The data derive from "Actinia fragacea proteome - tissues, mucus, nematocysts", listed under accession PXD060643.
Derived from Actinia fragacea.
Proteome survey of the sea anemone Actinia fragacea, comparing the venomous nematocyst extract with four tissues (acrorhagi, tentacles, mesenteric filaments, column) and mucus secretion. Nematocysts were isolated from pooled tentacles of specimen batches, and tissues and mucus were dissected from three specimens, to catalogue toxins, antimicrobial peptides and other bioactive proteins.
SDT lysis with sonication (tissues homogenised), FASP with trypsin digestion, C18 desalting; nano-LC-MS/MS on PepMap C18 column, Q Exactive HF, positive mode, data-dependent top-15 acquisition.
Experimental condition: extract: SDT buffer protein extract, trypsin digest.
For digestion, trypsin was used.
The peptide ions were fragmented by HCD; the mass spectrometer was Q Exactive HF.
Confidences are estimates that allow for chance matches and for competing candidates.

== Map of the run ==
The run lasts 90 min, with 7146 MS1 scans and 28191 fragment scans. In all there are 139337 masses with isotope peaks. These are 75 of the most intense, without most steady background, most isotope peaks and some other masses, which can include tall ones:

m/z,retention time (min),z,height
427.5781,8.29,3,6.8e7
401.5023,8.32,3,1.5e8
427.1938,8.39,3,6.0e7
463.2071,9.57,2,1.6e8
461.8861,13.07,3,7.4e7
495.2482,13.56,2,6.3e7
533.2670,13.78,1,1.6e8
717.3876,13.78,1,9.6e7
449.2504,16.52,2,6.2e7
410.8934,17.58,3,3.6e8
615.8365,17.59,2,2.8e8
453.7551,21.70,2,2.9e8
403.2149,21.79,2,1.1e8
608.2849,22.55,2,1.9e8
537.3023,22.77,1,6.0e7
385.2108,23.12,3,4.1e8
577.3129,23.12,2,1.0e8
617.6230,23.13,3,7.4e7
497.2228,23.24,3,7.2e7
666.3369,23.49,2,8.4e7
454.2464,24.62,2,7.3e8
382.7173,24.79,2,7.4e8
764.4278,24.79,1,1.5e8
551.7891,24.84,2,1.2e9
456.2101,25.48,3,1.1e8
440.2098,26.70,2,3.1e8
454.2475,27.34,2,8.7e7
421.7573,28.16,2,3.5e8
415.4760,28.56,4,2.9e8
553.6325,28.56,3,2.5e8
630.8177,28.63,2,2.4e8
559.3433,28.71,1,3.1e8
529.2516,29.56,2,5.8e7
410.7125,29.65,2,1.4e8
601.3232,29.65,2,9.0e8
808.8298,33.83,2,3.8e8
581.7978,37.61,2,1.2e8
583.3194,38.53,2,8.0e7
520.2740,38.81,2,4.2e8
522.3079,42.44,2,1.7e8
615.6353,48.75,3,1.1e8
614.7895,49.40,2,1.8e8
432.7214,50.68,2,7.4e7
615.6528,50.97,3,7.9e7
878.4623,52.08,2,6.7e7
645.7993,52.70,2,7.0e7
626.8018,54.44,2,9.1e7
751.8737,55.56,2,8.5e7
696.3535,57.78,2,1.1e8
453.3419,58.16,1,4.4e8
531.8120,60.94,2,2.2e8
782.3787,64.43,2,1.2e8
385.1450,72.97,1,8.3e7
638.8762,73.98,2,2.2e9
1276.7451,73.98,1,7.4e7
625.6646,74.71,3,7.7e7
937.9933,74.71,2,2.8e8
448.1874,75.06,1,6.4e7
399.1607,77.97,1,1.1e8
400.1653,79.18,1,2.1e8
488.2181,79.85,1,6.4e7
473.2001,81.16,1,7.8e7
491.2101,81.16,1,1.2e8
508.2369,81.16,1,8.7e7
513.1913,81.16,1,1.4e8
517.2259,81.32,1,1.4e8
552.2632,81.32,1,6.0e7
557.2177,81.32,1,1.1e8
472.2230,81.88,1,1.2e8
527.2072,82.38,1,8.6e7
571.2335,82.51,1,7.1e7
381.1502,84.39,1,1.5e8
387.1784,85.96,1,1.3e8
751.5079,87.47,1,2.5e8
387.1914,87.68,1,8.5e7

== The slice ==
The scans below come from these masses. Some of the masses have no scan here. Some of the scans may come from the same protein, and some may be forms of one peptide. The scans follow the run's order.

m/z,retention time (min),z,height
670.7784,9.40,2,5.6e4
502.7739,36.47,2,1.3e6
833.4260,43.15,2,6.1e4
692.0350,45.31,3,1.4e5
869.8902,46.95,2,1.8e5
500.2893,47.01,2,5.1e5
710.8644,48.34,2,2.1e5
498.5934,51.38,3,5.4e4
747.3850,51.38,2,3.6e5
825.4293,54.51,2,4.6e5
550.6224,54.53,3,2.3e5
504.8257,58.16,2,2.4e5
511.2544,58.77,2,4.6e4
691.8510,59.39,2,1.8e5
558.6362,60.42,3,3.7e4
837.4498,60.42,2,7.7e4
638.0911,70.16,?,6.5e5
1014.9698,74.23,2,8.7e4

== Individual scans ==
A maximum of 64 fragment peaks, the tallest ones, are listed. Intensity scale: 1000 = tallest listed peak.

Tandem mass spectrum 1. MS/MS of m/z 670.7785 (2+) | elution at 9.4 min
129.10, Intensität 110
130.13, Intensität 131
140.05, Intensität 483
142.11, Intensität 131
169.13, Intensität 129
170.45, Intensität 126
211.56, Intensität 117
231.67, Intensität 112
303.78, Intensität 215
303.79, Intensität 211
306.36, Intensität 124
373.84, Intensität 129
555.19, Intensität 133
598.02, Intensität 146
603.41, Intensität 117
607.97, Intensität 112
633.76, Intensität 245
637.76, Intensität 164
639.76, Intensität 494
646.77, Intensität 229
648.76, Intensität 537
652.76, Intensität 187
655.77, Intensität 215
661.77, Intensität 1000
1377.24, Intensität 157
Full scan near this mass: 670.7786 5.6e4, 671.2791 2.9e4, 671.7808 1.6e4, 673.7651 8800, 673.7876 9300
Peak identities: none
ID: not identified

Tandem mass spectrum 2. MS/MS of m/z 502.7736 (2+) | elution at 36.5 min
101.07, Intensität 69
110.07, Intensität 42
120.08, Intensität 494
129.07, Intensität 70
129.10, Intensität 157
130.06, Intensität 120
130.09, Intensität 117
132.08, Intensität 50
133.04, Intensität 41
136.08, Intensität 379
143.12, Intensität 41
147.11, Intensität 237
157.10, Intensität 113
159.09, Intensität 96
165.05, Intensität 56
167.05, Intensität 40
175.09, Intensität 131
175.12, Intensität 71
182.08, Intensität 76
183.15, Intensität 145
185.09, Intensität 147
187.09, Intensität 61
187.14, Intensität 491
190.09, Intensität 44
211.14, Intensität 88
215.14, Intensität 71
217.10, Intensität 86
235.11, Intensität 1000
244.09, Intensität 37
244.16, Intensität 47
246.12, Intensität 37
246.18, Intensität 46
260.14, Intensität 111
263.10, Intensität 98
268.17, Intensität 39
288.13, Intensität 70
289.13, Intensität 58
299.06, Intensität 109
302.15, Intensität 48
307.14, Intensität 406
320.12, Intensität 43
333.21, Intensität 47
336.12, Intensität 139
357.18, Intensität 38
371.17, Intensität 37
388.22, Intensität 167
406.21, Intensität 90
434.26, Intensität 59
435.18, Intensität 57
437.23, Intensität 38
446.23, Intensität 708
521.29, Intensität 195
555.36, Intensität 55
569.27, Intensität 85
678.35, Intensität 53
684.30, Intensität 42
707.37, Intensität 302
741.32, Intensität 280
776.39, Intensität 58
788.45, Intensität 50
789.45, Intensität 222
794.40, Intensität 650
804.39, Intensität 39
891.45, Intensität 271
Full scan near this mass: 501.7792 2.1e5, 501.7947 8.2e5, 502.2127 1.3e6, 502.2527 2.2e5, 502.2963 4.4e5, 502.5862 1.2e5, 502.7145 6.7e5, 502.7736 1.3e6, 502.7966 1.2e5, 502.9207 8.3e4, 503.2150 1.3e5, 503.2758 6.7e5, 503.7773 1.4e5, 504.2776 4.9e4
Peak identities:
| m/z | ion |
|---|---|
| 129.10 | y1-H2O |
| 130.09 | y1-NH3 |
| 147.11 | y1 |
| 159.09 | imm W |
| 183.15 | a2 |
| 211.14 | b2 |
| 246.18 | y2 |
| 333.21 | y3 |
| 371.17 | int PSW |
| 434.26 | y4 |
| 437.23 | y8-H2O^2 |
| 446.23 | y8^2 |
| 521.29 | y5 |
| 707.37 | y6 |
| 776.39 | y7-H2O |
| 794.40 | y7 |
| 891.45 | y8 |
ID: LPSWSTSVK
Confidence: 0.99

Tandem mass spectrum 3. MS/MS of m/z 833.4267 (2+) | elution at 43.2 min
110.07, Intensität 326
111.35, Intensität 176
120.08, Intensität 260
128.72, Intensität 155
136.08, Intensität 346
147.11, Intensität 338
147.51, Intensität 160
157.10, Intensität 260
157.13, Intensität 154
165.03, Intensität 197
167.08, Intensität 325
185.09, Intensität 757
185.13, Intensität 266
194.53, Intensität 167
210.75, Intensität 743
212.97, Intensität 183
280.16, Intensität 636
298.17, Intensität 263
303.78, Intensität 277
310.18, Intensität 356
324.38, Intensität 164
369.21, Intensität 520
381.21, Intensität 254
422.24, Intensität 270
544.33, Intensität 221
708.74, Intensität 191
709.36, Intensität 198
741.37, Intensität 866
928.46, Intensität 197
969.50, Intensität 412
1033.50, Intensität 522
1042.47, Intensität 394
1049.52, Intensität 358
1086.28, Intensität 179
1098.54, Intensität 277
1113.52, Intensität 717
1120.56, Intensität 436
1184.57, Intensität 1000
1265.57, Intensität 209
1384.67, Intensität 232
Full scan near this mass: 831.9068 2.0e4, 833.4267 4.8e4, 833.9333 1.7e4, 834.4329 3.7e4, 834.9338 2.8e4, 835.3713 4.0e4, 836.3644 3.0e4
Peak identities:
| m/z | ion |
|---|---|
| 136.08 | imm Y |
| 147.11 | y1 |
| 157.13 | a2 |
| 185.13 | b2 |
| 280.16 | int PSI-H2O |
| 298.17 | int PSI |
| 310.18 | y2 |
| 369.21 | b4 |
| 381.21 | y3 |
| 741.37 | y14^2 |
| 1042.47 | y9 |
| 1049.52 | y10-CH4SO |
| 1113.52 | y10 |
| 1120.56 | y11-CH4SO |
| 1384.67 | y13 |
ID: IAPSIAADM(ox)GLQTAYK
Confidence: 0.99

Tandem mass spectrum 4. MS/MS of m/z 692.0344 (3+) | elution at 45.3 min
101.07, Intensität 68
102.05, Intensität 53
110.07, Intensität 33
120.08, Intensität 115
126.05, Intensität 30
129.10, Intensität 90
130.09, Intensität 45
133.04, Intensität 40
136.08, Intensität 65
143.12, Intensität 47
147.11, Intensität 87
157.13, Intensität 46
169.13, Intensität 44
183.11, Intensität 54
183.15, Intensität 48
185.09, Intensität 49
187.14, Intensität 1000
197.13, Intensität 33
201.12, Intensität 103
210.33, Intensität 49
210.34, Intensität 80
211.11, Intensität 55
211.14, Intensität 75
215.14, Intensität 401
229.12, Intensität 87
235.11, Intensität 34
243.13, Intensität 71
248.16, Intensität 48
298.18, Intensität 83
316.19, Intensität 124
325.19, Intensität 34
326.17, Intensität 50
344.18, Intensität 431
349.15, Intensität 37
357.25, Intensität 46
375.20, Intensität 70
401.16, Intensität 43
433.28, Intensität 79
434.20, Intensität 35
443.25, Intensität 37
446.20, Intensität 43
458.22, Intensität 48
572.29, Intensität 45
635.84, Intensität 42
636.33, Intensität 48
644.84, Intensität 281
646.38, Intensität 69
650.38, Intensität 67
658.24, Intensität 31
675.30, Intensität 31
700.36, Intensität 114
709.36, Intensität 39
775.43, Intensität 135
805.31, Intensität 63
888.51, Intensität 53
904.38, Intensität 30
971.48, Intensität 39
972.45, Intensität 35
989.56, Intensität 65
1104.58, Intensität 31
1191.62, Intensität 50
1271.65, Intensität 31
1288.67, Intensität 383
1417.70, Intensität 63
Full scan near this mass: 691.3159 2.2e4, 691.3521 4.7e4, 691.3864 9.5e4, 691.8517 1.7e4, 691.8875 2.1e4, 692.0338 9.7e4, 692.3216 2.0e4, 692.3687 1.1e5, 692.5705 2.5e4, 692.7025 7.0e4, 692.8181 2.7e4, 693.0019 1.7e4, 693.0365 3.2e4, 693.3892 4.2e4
Peak identities:
| m/z | ion |
|---|---|
| 102.05 | imm E |
| 129.10 | y1-H2O |
| 130.09 | y1-NH3 |
| 147.11 | y1 |
| 185.09 | int PS |
| 187.14 | a2 |
| 197.13 | b2-H2O |
| 201.12 | int EV-CO |
| 211.11 | int EV-H2O |
| 215.14 | b2 |
| 229.12 | int EV |
| 243.13 | int LE |
| 248.16 | y2 |
| 298.18 | b3-H2O |
| 316.19 | b3 |
| 326.17 | int VEP |
| 344.18 | int TLE |
| 401.16 | int PSDT |
| 433.28 | y3 |
| 443.25 | int TLEV |
| 458.22 | int TIEN |
| 635.84 | y11-H2O^2 |
| 636.33 | y11-NH3^2 |
| 644.84 | y11^2 |
| 646.38 | y5 |
| 700.36 | y12-H2O^2 |
| 709.36 | y12^2 |
| 775.43 | y6 |
| 888.51 | y7 |
| 989.56 | y8 |
| 1104.58 | y9 |
| 1191.62 | y10 |
| 1271.65 | y11-NH3 |
| 1288.67 | y11 |
| 1417.70 | y12 |
ID: TITLEVEPSDTIENVK(cam)TK
Confidence: 0.90

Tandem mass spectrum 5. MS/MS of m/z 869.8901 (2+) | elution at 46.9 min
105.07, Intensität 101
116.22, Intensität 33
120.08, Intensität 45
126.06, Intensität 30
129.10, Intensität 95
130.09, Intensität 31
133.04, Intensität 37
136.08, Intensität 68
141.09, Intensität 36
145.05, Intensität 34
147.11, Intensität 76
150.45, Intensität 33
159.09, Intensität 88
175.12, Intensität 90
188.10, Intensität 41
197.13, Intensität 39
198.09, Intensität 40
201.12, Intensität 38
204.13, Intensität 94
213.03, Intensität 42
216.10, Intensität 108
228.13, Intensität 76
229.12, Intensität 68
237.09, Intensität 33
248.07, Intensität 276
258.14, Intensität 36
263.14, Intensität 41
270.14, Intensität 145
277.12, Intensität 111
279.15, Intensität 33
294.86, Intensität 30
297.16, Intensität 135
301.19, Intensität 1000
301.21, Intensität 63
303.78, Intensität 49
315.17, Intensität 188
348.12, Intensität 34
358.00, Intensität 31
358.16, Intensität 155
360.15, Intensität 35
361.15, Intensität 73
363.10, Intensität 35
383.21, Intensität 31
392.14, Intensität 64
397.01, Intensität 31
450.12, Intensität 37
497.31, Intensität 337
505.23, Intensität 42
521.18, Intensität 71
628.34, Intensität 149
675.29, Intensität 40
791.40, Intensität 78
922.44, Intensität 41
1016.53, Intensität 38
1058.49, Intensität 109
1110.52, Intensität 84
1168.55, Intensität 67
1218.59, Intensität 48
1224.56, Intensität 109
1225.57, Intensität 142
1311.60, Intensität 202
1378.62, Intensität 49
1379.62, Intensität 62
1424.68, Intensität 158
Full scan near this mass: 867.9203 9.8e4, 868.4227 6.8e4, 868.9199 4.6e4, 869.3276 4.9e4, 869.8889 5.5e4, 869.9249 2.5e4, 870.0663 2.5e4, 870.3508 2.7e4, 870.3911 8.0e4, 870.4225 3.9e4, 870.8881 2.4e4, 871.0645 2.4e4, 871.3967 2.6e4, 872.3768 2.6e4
Peak identities:
| m/z | ion |
|---|---|
| 129.10 | y1-H2O |
| 130.09 | y1-NH3 |
| 133.04 | imm C(cam) |
| 136.08 | imm Y |
| 147.11 | y1 |
| 204.13 | y2 |
| 248.07 | b2 |
| 301.19 | y3 |
| 361.15 | b3 |
| 363.10 | int C(cam)SD |
| 497.31 | y5 |
| 521.18 | b4 |
| 1218.59 | y12 |
| 1378.62 | y13 |
| 1379.62 | y13 isotope |
ID: SC(cam)IC(cam)SDGYDAIPVPGK
Confidence: 0.99

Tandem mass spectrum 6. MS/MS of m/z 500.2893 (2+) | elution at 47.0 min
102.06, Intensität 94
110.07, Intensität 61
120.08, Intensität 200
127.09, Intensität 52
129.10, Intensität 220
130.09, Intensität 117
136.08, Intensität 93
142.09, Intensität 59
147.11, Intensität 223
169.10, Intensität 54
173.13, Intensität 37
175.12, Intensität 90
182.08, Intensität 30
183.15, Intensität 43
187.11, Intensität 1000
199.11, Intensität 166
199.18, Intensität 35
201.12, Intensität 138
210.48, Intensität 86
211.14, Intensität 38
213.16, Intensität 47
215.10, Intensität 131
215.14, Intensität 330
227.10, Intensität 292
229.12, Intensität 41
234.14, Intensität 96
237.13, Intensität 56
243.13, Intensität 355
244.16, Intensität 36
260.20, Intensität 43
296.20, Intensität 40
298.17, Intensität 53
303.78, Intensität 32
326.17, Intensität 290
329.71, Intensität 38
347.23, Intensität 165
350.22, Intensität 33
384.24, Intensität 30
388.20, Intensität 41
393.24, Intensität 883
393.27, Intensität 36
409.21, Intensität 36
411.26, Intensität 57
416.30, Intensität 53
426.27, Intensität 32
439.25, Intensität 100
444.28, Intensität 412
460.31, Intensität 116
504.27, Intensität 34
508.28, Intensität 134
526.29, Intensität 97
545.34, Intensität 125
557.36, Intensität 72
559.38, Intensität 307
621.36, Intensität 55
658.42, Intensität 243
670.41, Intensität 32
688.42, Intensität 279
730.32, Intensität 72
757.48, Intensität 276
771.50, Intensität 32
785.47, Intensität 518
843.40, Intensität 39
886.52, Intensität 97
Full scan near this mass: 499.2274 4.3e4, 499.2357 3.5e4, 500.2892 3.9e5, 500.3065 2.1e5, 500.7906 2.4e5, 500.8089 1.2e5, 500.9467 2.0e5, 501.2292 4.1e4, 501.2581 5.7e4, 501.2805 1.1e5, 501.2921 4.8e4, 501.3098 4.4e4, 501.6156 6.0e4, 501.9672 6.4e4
Peak identities:
| m/z | ion |
|---|---|
| 102.06 | imm E |
| 129.10 | y1-H2O |
| 130.09 | y1-NH3 |
| 147.11 | y1 |
| 173.13 | int IS-CO |
| 187.11 | a2 |
| 199.11 | int PE-CO |
| 201.12 | int IS |
| 213.16 | int VI |
| 215.10 | b2 |
| 227.10 | int PE |
| 229.12 | int EV |
| 260.20 | y2 |
| 326.17 | int VPE |
| 347.23 | y3 |
| 384.24 | y7-H2O^2 |
| 393.24 | y7^2 |
| 439.25 | int PEVI |
| 460.31 | y4 |
| 526.29 | int PEVIS |
| 559.38 | y5 |
| 670.41 | y6-H2O |
| 688.42 | y6 |
| 785.47 | y7 |
ID: DVPEVISLK
Confidence: 0.99

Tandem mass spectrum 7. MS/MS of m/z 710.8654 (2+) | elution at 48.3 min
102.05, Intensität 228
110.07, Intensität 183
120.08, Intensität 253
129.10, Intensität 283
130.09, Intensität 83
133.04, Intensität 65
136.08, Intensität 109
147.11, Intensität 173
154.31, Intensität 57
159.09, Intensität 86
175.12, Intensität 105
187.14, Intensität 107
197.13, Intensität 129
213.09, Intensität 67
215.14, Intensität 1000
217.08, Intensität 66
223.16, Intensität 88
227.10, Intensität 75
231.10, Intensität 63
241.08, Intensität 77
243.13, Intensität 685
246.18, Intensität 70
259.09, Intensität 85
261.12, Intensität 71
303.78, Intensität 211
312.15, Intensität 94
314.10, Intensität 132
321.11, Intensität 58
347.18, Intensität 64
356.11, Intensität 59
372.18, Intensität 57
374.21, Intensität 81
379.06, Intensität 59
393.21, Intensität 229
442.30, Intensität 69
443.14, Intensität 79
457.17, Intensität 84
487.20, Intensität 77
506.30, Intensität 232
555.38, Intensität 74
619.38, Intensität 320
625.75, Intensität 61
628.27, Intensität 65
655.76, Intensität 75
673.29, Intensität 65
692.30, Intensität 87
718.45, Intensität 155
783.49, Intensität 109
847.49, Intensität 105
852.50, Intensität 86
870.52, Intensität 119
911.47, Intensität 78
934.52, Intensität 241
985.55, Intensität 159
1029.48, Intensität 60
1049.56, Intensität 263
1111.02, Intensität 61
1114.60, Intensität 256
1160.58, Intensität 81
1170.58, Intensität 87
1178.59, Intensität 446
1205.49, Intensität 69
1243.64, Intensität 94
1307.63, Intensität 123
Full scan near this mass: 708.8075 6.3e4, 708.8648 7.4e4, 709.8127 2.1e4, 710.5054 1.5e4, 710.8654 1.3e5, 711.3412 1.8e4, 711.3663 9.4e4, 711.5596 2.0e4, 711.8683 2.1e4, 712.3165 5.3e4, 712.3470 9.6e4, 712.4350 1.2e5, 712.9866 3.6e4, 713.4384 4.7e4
Peak identities:
| m/z | ion |
|---|---|
| 102.05 | imm E |
| 129.10 | y1-H2O |
| 130.09 | y1-NH3 |
| 147.11 | y1 |
| 215.14 | a2 |
| 217.08 | int SE |
| 231.10 | int EE-CO |
| 241.08 | int EE-H2O |
| 243.13 | b2 |
| 246.18 | y2 |
| 259.09 | int EE |
| 261.12 | int LM(ox) |
| 372.18 | b3 |
| 374.21 | int LLM(ox) |
| 393.21 | y3 |
| 442.30 | y4-CH4SO |
| 487.20 | b4 |
| 506.30 | y4 |
| 555.38 | y5-CH4SO |
| 619.38 | y5 |
| 718.45 | y6 |
| 783.49 | y7-CH4SO |
| 847.49 | y7 |
| 870.52 | y8-CH4SO |
| 934.52 | y8 |
| 985.55 | y9-CH4SO |
| 1049.56 | y9 |
| 1114.60 | y10-CH4SO |
| 1160.58 | y10-H2O |
| 1178.59 | y10 |
| 1243.64 | y11-CH4SO |
| 1307.63 | y11 |
ID: LEEDSEVLLM(ox)VK
Confidence: 0.99

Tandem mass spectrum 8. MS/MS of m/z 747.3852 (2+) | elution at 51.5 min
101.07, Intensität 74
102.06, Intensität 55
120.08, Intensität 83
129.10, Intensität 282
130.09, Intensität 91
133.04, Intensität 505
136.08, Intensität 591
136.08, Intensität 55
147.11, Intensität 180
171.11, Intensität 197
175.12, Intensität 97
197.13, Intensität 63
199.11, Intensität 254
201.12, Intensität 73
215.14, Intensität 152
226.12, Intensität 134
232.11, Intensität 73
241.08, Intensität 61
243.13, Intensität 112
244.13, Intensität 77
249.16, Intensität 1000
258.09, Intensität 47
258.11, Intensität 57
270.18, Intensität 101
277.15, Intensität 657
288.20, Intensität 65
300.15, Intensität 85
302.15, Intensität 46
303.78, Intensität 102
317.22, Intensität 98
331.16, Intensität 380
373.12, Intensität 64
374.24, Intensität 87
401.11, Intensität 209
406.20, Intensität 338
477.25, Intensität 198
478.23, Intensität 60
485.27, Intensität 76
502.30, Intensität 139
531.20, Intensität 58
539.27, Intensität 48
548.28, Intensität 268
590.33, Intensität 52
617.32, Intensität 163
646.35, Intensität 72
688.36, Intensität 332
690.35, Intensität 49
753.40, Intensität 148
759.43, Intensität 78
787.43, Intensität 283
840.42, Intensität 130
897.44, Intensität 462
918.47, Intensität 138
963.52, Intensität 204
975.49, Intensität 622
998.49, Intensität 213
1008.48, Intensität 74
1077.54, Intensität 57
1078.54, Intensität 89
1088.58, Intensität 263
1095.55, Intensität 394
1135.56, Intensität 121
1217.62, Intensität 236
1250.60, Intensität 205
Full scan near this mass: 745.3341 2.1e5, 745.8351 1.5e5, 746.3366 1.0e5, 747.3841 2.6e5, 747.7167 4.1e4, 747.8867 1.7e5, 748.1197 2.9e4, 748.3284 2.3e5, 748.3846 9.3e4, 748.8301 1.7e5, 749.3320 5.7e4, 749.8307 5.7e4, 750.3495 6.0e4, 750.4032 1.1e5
Peak identities:
| m/z | ion |
|---|---|
| 101.07 | imm Q |
| 102.06 | imm E |
| 129.10 | y1-H2O |
| 130.09 | y1-NH3 |
| 136.08 | imm Y |
| 147.11 | y1 |
| 171.11 | int LG |
| 215.14 | int LE-CO |
| 243.13 | int LE |
| 249.16 | a2 |
| 277.15 | b2 |
| 300.15 | int ELG |
| 302.15 | int LGM |
| 374.24 | y3 |
| 406.20 | b3 |
| 485.27 | y4-NH3 |
| 502.30 | y4 |
| 617.32 | y5 |
| 688.36 | y6 |
| 787.43 | y7 |
| 918.47 | y8 |
| 975.49 | y9 |
| 1088.58 | y10 |
| 1217.62 | y11 |
ID: YLELGMVADQQVK
Confidence: 0.99

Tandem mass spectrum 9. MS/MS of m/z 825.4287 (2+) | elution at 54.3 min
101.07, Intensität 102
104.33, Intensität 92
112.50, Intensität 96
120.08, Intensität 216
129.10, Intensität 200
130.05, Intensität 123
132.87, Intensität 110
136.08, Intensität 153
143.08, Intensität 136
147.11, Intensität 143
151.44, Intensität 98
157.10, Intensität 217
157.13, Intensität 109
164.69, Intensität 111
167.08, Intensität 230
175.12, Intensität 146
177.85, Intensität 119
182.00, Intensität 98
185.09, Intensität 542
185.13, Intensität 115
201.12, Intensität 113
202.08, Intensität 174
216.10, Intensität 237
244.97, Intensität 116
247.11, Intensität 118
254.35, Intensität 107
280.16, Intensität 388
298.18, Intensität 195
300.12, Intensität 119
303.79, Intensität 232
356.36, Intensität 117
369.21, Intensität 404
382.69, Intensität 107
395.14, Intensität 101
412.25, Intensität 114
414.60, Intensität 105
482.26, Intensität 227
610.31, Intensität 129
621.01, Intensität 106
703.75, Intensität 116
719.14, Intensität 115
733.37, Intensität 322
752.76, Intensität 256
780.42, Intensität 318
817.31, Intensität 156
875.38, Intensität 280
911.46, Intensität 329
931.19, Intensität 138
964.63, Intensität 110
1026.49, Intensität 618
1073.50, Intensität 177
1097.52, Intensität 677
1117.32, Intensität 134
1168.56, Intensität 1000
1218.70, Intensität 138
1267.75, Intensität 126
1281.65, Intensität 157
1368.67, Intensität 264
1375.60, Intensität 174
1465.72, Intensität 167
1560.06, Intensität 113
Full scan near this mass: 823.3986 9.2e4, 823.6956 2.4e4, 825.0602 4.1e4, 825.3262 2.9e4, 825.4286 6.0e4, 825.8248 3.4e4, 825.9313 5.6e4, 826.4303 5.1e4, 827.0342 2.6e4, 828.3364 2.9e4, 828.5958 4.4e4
Compared with scan 3, the neutral mass is about 16.00 Da lighter. Recurring here: that scan's b2, b4 and y1. Moved by the same mass, divided by the ion's charge: scan 3's y9 to 1026.49, y10 to 1097.52, y13 to 1368.67, y14^2 to 733.37.
Peak identities:
| m/z | ion |
|---|---|
| 101.07 | imm Q |
| 129.10 | y1-H2O |
| 136.08 | imm Y |
| 143.08 | int AA |
| 147.11 | y1 |
| 157.10 | int PS-CO |
| 157.13 | a2 |
| 167.08 | int PS-H2O |
| 185.09 | int PS |
| 185.13 | b2 |
| 201.12 | int SI |
| 280.16 | int PSI-H2O |
| 298.18 | int PSI |
| 369.21 | b4 |
| 482.26 | y4 |
| 610.31 | y5 |
| 733.37 | y14^2 |
| 780.42 | y7 |
| 911.46 | y8 |
| 1026.49 | y9 |
| 1097.52 | y10 |
| 1168.56 | y11 |
| 1281.65 | y12 |
| 1368.67 | y13 |
| 1465.72 | y14 |
ID: IAPSIAADMGLQTAYK
Confidence: 0.99

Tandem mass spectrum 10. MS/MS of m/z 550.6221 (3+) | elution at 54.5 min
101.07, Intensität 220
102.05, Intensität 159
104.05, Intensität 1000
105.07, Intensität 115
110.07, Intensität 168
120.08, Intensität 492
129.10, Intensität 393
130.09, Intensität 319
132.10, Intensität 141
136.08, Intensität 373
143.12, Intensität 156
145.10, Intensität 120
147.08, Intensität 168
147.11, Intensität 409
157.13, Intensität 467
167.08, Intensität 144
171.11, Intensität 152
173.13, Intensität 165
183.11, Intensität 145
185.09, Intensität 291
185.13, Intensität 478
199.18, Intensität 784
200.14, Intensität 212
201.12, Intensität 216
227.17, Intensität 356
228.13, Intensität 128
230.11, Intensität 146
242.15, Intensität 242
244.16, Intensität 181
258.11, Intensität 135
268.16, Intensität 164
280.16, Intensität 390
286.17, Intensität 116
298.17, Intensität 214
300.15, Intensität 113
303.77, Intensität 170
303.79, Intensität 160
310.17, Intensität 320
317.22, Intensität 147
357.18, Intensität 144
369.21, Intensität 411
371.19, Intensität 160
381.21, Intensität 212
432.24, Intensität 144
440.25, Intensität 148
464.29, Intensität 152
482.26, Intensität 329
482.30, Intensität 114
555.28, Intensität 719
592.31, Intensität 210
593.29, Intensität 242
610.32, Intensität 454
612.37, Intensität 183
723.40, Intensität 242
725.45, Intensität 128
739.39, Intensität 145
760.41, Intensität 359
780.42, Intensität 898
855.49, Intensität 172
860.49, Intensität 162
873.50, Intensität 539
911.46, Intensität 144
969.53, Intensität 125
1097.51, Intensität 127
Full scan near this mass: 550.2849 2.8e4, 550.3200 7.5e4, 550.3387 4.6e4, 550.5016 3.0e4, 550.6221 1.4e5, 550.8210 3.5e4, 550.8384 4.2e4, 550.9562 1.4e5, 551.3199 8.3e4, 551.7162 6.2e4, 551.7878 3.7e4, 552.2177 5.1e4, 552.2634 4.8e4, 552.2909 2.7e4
The same neutral mass as scan 9, at another charge and at about the same time. The peaks in common include scan 9's b2, b4, y1, y4, y5, y7 and y8.
Peak identities:
| m/z | ion |
|---|---|
| 101.07 | imm Q |
| 104.05 | imm M |
| 129.10 | y1-H2O |
| 130.09 | y1-NH3 |
| 136.08 | imm Y |
| 143.12 | int GL-CO |
| 147.08 | y2-NH3^2 |
| 147.11 | y1 |
| 157.13 | a2 |
| 167.08 | int PS-H2O |
| 171.11 | int GL |
| 173.13 | int SI-CO |
| 183.11 | int SI-H2O |
| 185.09 | int PS |
| 185.13 | b2 |
| 201.12 | int SI |
| 230.11 | int QT |
| 242.15 | int LQ |
| 258.11 | int AAD |
| 280.16 | int PSI-H2O |
| 298.17 | int PSI |
| 310.17 | y2 |
| 369.21 | b4 |
| 371.19 | int IAAD |
| 381.21 | y3 |
| 440.25 | int PSIAA |
| 464.29 | b5-H2O |
| 482.26 | y4 |
| 482.30 | b5 |
| 555.28 | int PSIAAD |
| 592.31 | y5-H2O |
| 593.29 | y5-NH3 |
| 610.32 | y5 |
| 723.40 | y6 |
| 739.39 | b8 |
| 780.42 | y7 |
| 911.46 | y8 |
ID: IAPSIAADMGLQTAYK
Confidence: 0.99

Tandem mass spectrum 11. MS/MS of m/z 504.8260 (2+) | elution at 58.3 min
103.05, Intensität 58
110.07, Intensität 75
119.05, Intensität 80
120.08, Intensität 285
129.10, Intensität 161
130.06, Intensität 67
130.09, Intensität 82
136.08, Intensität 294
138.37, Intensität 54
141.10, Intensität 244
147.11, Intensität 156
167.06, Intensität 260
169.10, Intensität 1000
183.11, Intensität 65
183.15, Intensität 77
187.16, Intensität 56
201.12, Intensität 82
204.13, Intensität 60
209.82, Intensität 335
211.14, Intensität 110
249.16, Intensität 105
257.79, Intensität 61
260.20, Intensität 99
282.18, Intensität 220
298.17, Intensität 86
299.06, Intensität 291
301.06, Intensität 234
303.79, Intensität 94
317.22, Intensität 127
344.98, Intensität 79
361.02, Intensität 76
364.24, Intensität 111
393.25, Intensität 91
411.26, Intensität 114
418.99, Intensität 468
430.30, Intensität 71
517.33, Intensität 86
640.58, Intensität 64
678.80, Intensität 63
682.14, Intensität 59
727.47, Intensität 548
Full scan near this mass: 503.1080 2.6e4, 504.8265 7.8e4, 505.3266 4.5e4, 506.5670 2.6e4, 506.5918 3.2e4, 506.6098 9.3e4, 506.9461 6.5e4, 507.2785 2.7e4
Peak identities:
| m/z | ion |
|---|---|
| 129.10 | y1-H2O |
| 130.09 | y1-NH3 |
| 141.10 | a2 |
| 147.11 | y1 |
| 169.10 | b2 |
| 183.11 | int IS-H2O |
| 183.15 | int LP-CO |
| 201.12 | int IS |
| 204.13 | y2 |
| 211.14 | int LP |
| 282.18 | b3 |
| 298.17 | int PIS |
| 317.22 | y3 |
| 364.24 | y7^2 |
| 411.26 | int LPIS |
| 430.30 | y4 |
| 517.33 | y5 |
| 727.47 | y7 |
ID: PALPISILGK
Confidence: 0.99

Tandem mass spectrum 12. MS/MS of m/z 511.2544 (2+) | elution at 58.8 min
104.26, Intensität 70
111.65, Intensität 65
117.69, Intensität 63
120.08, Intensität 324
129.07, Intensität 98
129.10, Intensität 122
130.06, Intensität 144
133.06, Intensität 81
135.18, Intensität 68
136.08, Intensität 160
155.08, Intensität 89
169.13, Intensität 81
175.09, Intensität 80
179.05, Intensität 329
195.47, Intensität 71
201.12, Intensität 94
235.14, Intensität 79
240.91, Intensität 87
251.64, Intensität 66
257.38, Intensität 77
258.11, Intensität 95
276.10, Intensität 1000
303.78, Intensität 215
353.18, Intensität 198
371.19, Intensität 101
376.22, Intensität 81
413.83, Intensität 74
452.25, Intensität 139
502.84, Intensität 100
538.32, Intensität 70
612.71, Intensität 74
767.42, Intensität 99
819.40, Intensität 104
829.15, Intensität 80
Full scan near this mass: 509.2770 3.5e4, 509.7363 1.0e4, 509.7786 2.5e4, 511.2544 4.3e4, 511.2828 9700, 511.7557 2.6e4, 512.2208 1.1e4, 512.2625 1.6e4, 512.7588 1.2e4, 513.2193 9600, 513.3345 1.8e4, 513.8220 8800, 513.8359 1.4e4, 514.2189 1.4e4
Peak identities: none
ID: unknown

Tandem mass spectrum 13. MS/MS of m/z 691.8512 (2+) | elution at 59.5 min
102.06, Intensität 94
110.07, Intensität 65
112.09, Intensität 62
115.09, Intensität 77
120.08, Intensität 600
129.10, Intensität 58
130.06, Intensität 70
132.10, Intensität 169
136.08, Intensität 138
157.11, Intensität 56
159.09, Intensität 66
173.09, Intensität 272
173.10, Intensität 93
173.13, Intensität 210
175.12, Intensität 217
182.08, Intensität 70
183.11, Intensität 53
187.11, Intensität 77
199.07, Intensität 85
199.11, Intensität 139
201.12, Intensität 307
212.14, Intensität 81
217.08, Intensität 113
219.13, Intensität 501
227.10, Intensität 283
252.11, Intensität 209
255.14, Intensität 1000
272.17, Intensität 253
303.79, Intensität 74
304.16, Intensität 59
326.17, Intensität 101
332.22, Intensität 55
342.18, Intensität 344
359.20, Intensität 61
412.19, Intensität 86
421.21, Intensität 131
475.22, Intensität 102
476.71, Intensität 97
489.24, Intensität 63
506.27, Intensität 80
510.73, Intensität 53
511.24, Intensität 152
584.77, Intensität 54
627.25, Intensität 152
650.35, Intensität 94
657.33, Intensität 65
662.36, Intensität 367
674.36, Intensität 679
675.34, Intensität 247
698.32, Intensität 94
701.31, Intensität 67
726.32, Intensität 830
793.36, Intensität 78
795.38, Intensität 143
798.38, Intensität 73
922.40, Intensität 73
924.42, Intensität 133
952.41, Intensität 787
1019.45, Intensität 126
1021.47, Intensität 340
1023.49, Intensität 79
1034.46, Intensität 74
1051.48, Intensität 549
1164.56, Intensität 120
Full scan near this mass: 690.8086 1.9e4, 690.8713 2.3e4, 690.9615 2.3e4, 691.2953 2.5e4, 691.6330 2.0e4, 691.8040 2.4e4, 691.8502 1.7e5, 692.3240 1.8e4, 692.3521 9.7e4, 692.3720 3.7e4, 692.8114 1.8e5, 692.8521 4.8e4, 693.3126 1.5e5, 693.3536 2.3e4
Peak identities:
| m/z | ion |
|---|---|
| 102.06 | imm E |
| 110.07 | imm H |
| 132.10 | y1 |
| 136.08 | imm Y |
| 201.12 | y2-H2O |
| 219.13 | y2 |
| 252.11 | b2 |
| 326.17 | int VPE |
| 332.22 | y3 |
| 412.19 | b7^2 |
| 475.22 | int PYDV |
| 476.71 | b8^2 |
| 627.25 | b5 |
| 698.32 | a6 |
| 701.31 | int PYDVPE |
| 726.32 | b6 |
| 924.42 | a8 |
| 952.41 | b8 |
| 1023.49 | a9 |
| 1034.46 | b9-NH3 |
| 1051.48 | b9 |
| 1164.56 | b10 |
ID: NHPYDVPEVISL
Confidence: 0.99

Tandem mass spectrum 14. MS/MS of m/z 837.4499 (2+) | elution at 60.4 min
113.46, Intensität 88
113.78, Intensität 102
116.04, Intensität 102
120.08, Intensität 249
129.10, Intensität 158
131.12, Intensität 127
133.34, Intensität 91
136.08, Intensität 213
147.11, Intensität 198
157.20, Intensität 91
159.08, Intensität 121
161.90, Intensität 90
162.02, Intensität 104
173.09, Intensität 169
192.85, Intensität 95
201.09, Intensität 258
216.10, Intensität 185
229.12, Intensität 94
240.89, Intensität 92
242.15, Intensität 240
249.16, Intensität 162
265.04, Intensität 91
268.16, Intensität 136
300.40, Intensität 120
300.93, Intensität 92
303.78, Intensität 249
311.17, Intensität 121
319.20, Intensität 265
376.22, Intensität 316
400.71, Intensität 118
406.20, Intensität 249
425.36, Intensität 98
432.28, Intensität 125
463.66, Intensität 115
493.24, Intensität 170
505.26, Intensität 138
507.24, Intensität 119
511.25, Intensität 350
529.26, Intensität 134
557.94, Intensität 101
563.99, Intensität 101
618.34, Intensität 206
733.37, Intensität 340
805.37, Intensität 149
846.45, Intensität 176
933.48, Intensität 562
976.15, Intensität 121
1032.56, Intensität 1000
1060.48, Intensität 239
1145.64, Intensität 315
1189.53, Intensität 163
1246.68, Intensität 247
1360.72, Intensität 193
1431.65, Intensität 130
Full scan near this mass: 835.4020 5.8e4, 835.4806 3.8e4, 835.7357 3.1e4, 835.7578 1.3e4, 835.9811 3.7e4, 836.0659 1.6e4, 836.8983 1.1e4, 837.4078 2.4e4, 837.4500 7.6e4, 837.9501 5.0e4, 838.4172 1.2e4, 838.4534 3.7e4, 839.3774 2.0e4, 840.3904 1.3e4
Peak identities:
| m/z | ion |
|---|---|
| 129.10 | y1-H2O |
| 147.11 | y1 |
| 173.09 | a2 |
| 201.09 | b2 |
| 216.10 | int NT |
| 229.12 | int ID |
| 376.22 | y3 |
| 505.26 | y4 |
| 511.25 | b5-H2O |
| 529.26 | b5 |
| 618.34 | y5 |
| 733.37 | y6 |
| 846.45 | y7 |
| 933.48 | y8 |
| 1032.56 | y9 |
| 1145.64 | y10 |
| 1246.68 | y11 |
| 1360.72 | y12 |
ID: EALNTIVSIDLETQK
Confidence: 0.99

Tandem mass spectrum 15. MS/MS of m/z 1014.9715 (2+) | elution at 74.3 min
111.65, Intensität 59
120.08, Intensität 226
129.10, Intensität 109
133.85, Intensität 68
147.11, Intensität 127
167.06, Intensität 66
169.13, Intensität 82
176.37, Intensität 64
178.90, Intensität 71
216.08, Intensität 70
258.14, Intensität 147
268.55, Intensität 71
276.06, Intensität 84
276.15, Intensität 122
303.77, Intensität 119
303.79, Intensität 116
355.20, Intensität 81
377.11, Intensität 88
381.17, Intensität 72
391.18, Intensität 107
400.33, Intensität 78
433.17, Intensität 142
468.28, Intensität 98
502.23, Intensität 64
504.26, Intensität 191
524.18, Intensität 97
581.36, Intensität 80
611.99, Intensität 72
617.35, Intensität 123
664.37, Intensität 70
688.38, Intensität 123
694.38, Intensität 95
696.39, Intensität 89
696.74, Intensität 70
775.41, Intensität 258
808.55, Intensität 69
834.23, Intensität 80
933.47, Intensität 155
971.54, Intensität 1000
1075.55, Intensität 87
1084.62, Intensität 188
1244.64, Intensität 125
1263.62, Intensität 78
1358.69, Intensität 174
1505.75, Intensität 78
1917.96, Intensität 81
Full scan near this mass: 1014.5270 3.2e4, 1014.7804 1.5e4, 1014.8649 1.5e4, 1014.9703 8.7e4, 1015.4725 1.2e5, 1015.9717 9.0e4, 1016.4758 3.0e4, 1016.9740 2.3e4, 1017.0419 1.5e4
Peak identities:
| m/z | ion |
|---|---|
| 120.08 | imm F |
| 129.10 | y1-H2O |
| 147.11 | y1 |
| 258.14 | y2-H2O |
| 276.06 | int DC(cam) |
| 276.15 | y2 |
| 355.20 | int PVSA |
| 377.11 | int TDC(cam) |
| 391.18 | y3 |
| 468.28 | int PVSAI |
| 504.26 | y4 |
| 524.18 | b4 |
| 581.36 | int PVSAIL |
| 617.35 | y5 |
| 688.38 | y6 |
| 775.41 | y7 |
| 971.54 | y9 |
| 1084.62 | y10 |
| 1244.64 | y11 |
| 1358.69 | y12 |
| 1505.75 | y13 |
ID: FTDC(cam)FNC(cam)LPVSAILDEK
Confidence: 0.99

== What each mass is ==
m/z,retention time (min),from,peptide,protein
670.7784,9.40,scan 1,unknown,-
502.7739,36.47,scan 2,LPSWSTSVK,A disintegrin and metalloproteinase with thrombospondin motifs 18-like (A0A6P8HS17)
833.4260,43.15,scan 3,IAPSIAADM(ox)GLQTAYK,A disintegrin and metalloproteinase with thrombospondin motifs 18-like (A0A6P8HS17)
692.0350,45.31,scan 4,TITLEVEPSDTIENVK(cam)TK,Ubiquitin-ribosomal protein eS31 fusion protein (A0A6P8IJS6)
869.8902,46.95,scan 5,SC(cam)IC(cam)SDGYDAIPVPGK,Uncharacterized protein LOC116287167 (A0A6P8GZS5)
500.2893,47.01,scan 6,DVPEVISLK,Protein CutA homolog (A0A6P8I2X6)
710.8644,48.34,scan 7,LEEDSEVLLM(ox)VK,Protein CutA homolog (A0A6P8I2X6)
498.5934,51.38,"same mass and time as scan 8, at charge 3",YLELGMVADQQVK,A disintegrin and metalloproteinase with thrombospondin motifs 18-like (A0A6P8HS17)
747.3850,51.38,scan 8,YLELGMVADQQVK,A disintegrin and metalloproteinase with thrombospondin motifs 18-like (A0A6P8HS17)
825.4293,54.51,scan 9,IAPSIAADMGLQTAYK,A disintegrin and metalloproteinase with thrombospondin motifs 18-like (A0A6P8HS17)
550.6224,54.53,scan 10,IAPSIAADMGLQTAYK,A disintegrin and metalloproteinase with thrombospondin motifs 18-like (A0A6P8HS17)
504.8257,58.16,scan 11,PALPISILGK,A disintegrin and metalloproteinase with thrombospondin motifs 18-like (A0A6P8HS17)
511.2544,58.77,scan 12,unknown,-
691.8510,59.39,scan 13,NHPYDVPEVISL,Protein CutA homolog (A0A6P8I2X6)
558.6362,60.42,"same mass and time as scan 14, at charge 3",EALNTIVSIDLETQK,Uncharacterized protein LOC116297910 (A0A6P8I3Q6)
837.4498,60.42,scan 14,EALNTIVSIDLETQK,Uncharacterized protein LOC116297910 (A0A6P8I3Q6)
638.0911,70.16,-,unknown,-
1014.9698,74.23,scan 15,FTDC(cam)FNC(cam)LPVSAILDEK,Serine/threonine-protein phosphatase (A0A6P8HCM8)

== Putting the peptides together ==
- Scans 2, 3, 8, 9, 10 and 11: 4 peptides of A disintegrin and metalloproteinase with thrombospondin motifs 18-like (LOC116295494, A0A6P8HS17, Actinia tenebrosa). These scans cover residues 242-254, 366-381, 448-457 and 738-746 of its 1188 residues.
- Scans 6, 7 and 13: 3 peptides of Protein CutA homolog (LOC116297729, A0A6P8I2X6, Actinia tenebrosa). These scans cover residues 78-89 and 105-117 of its 139 residues.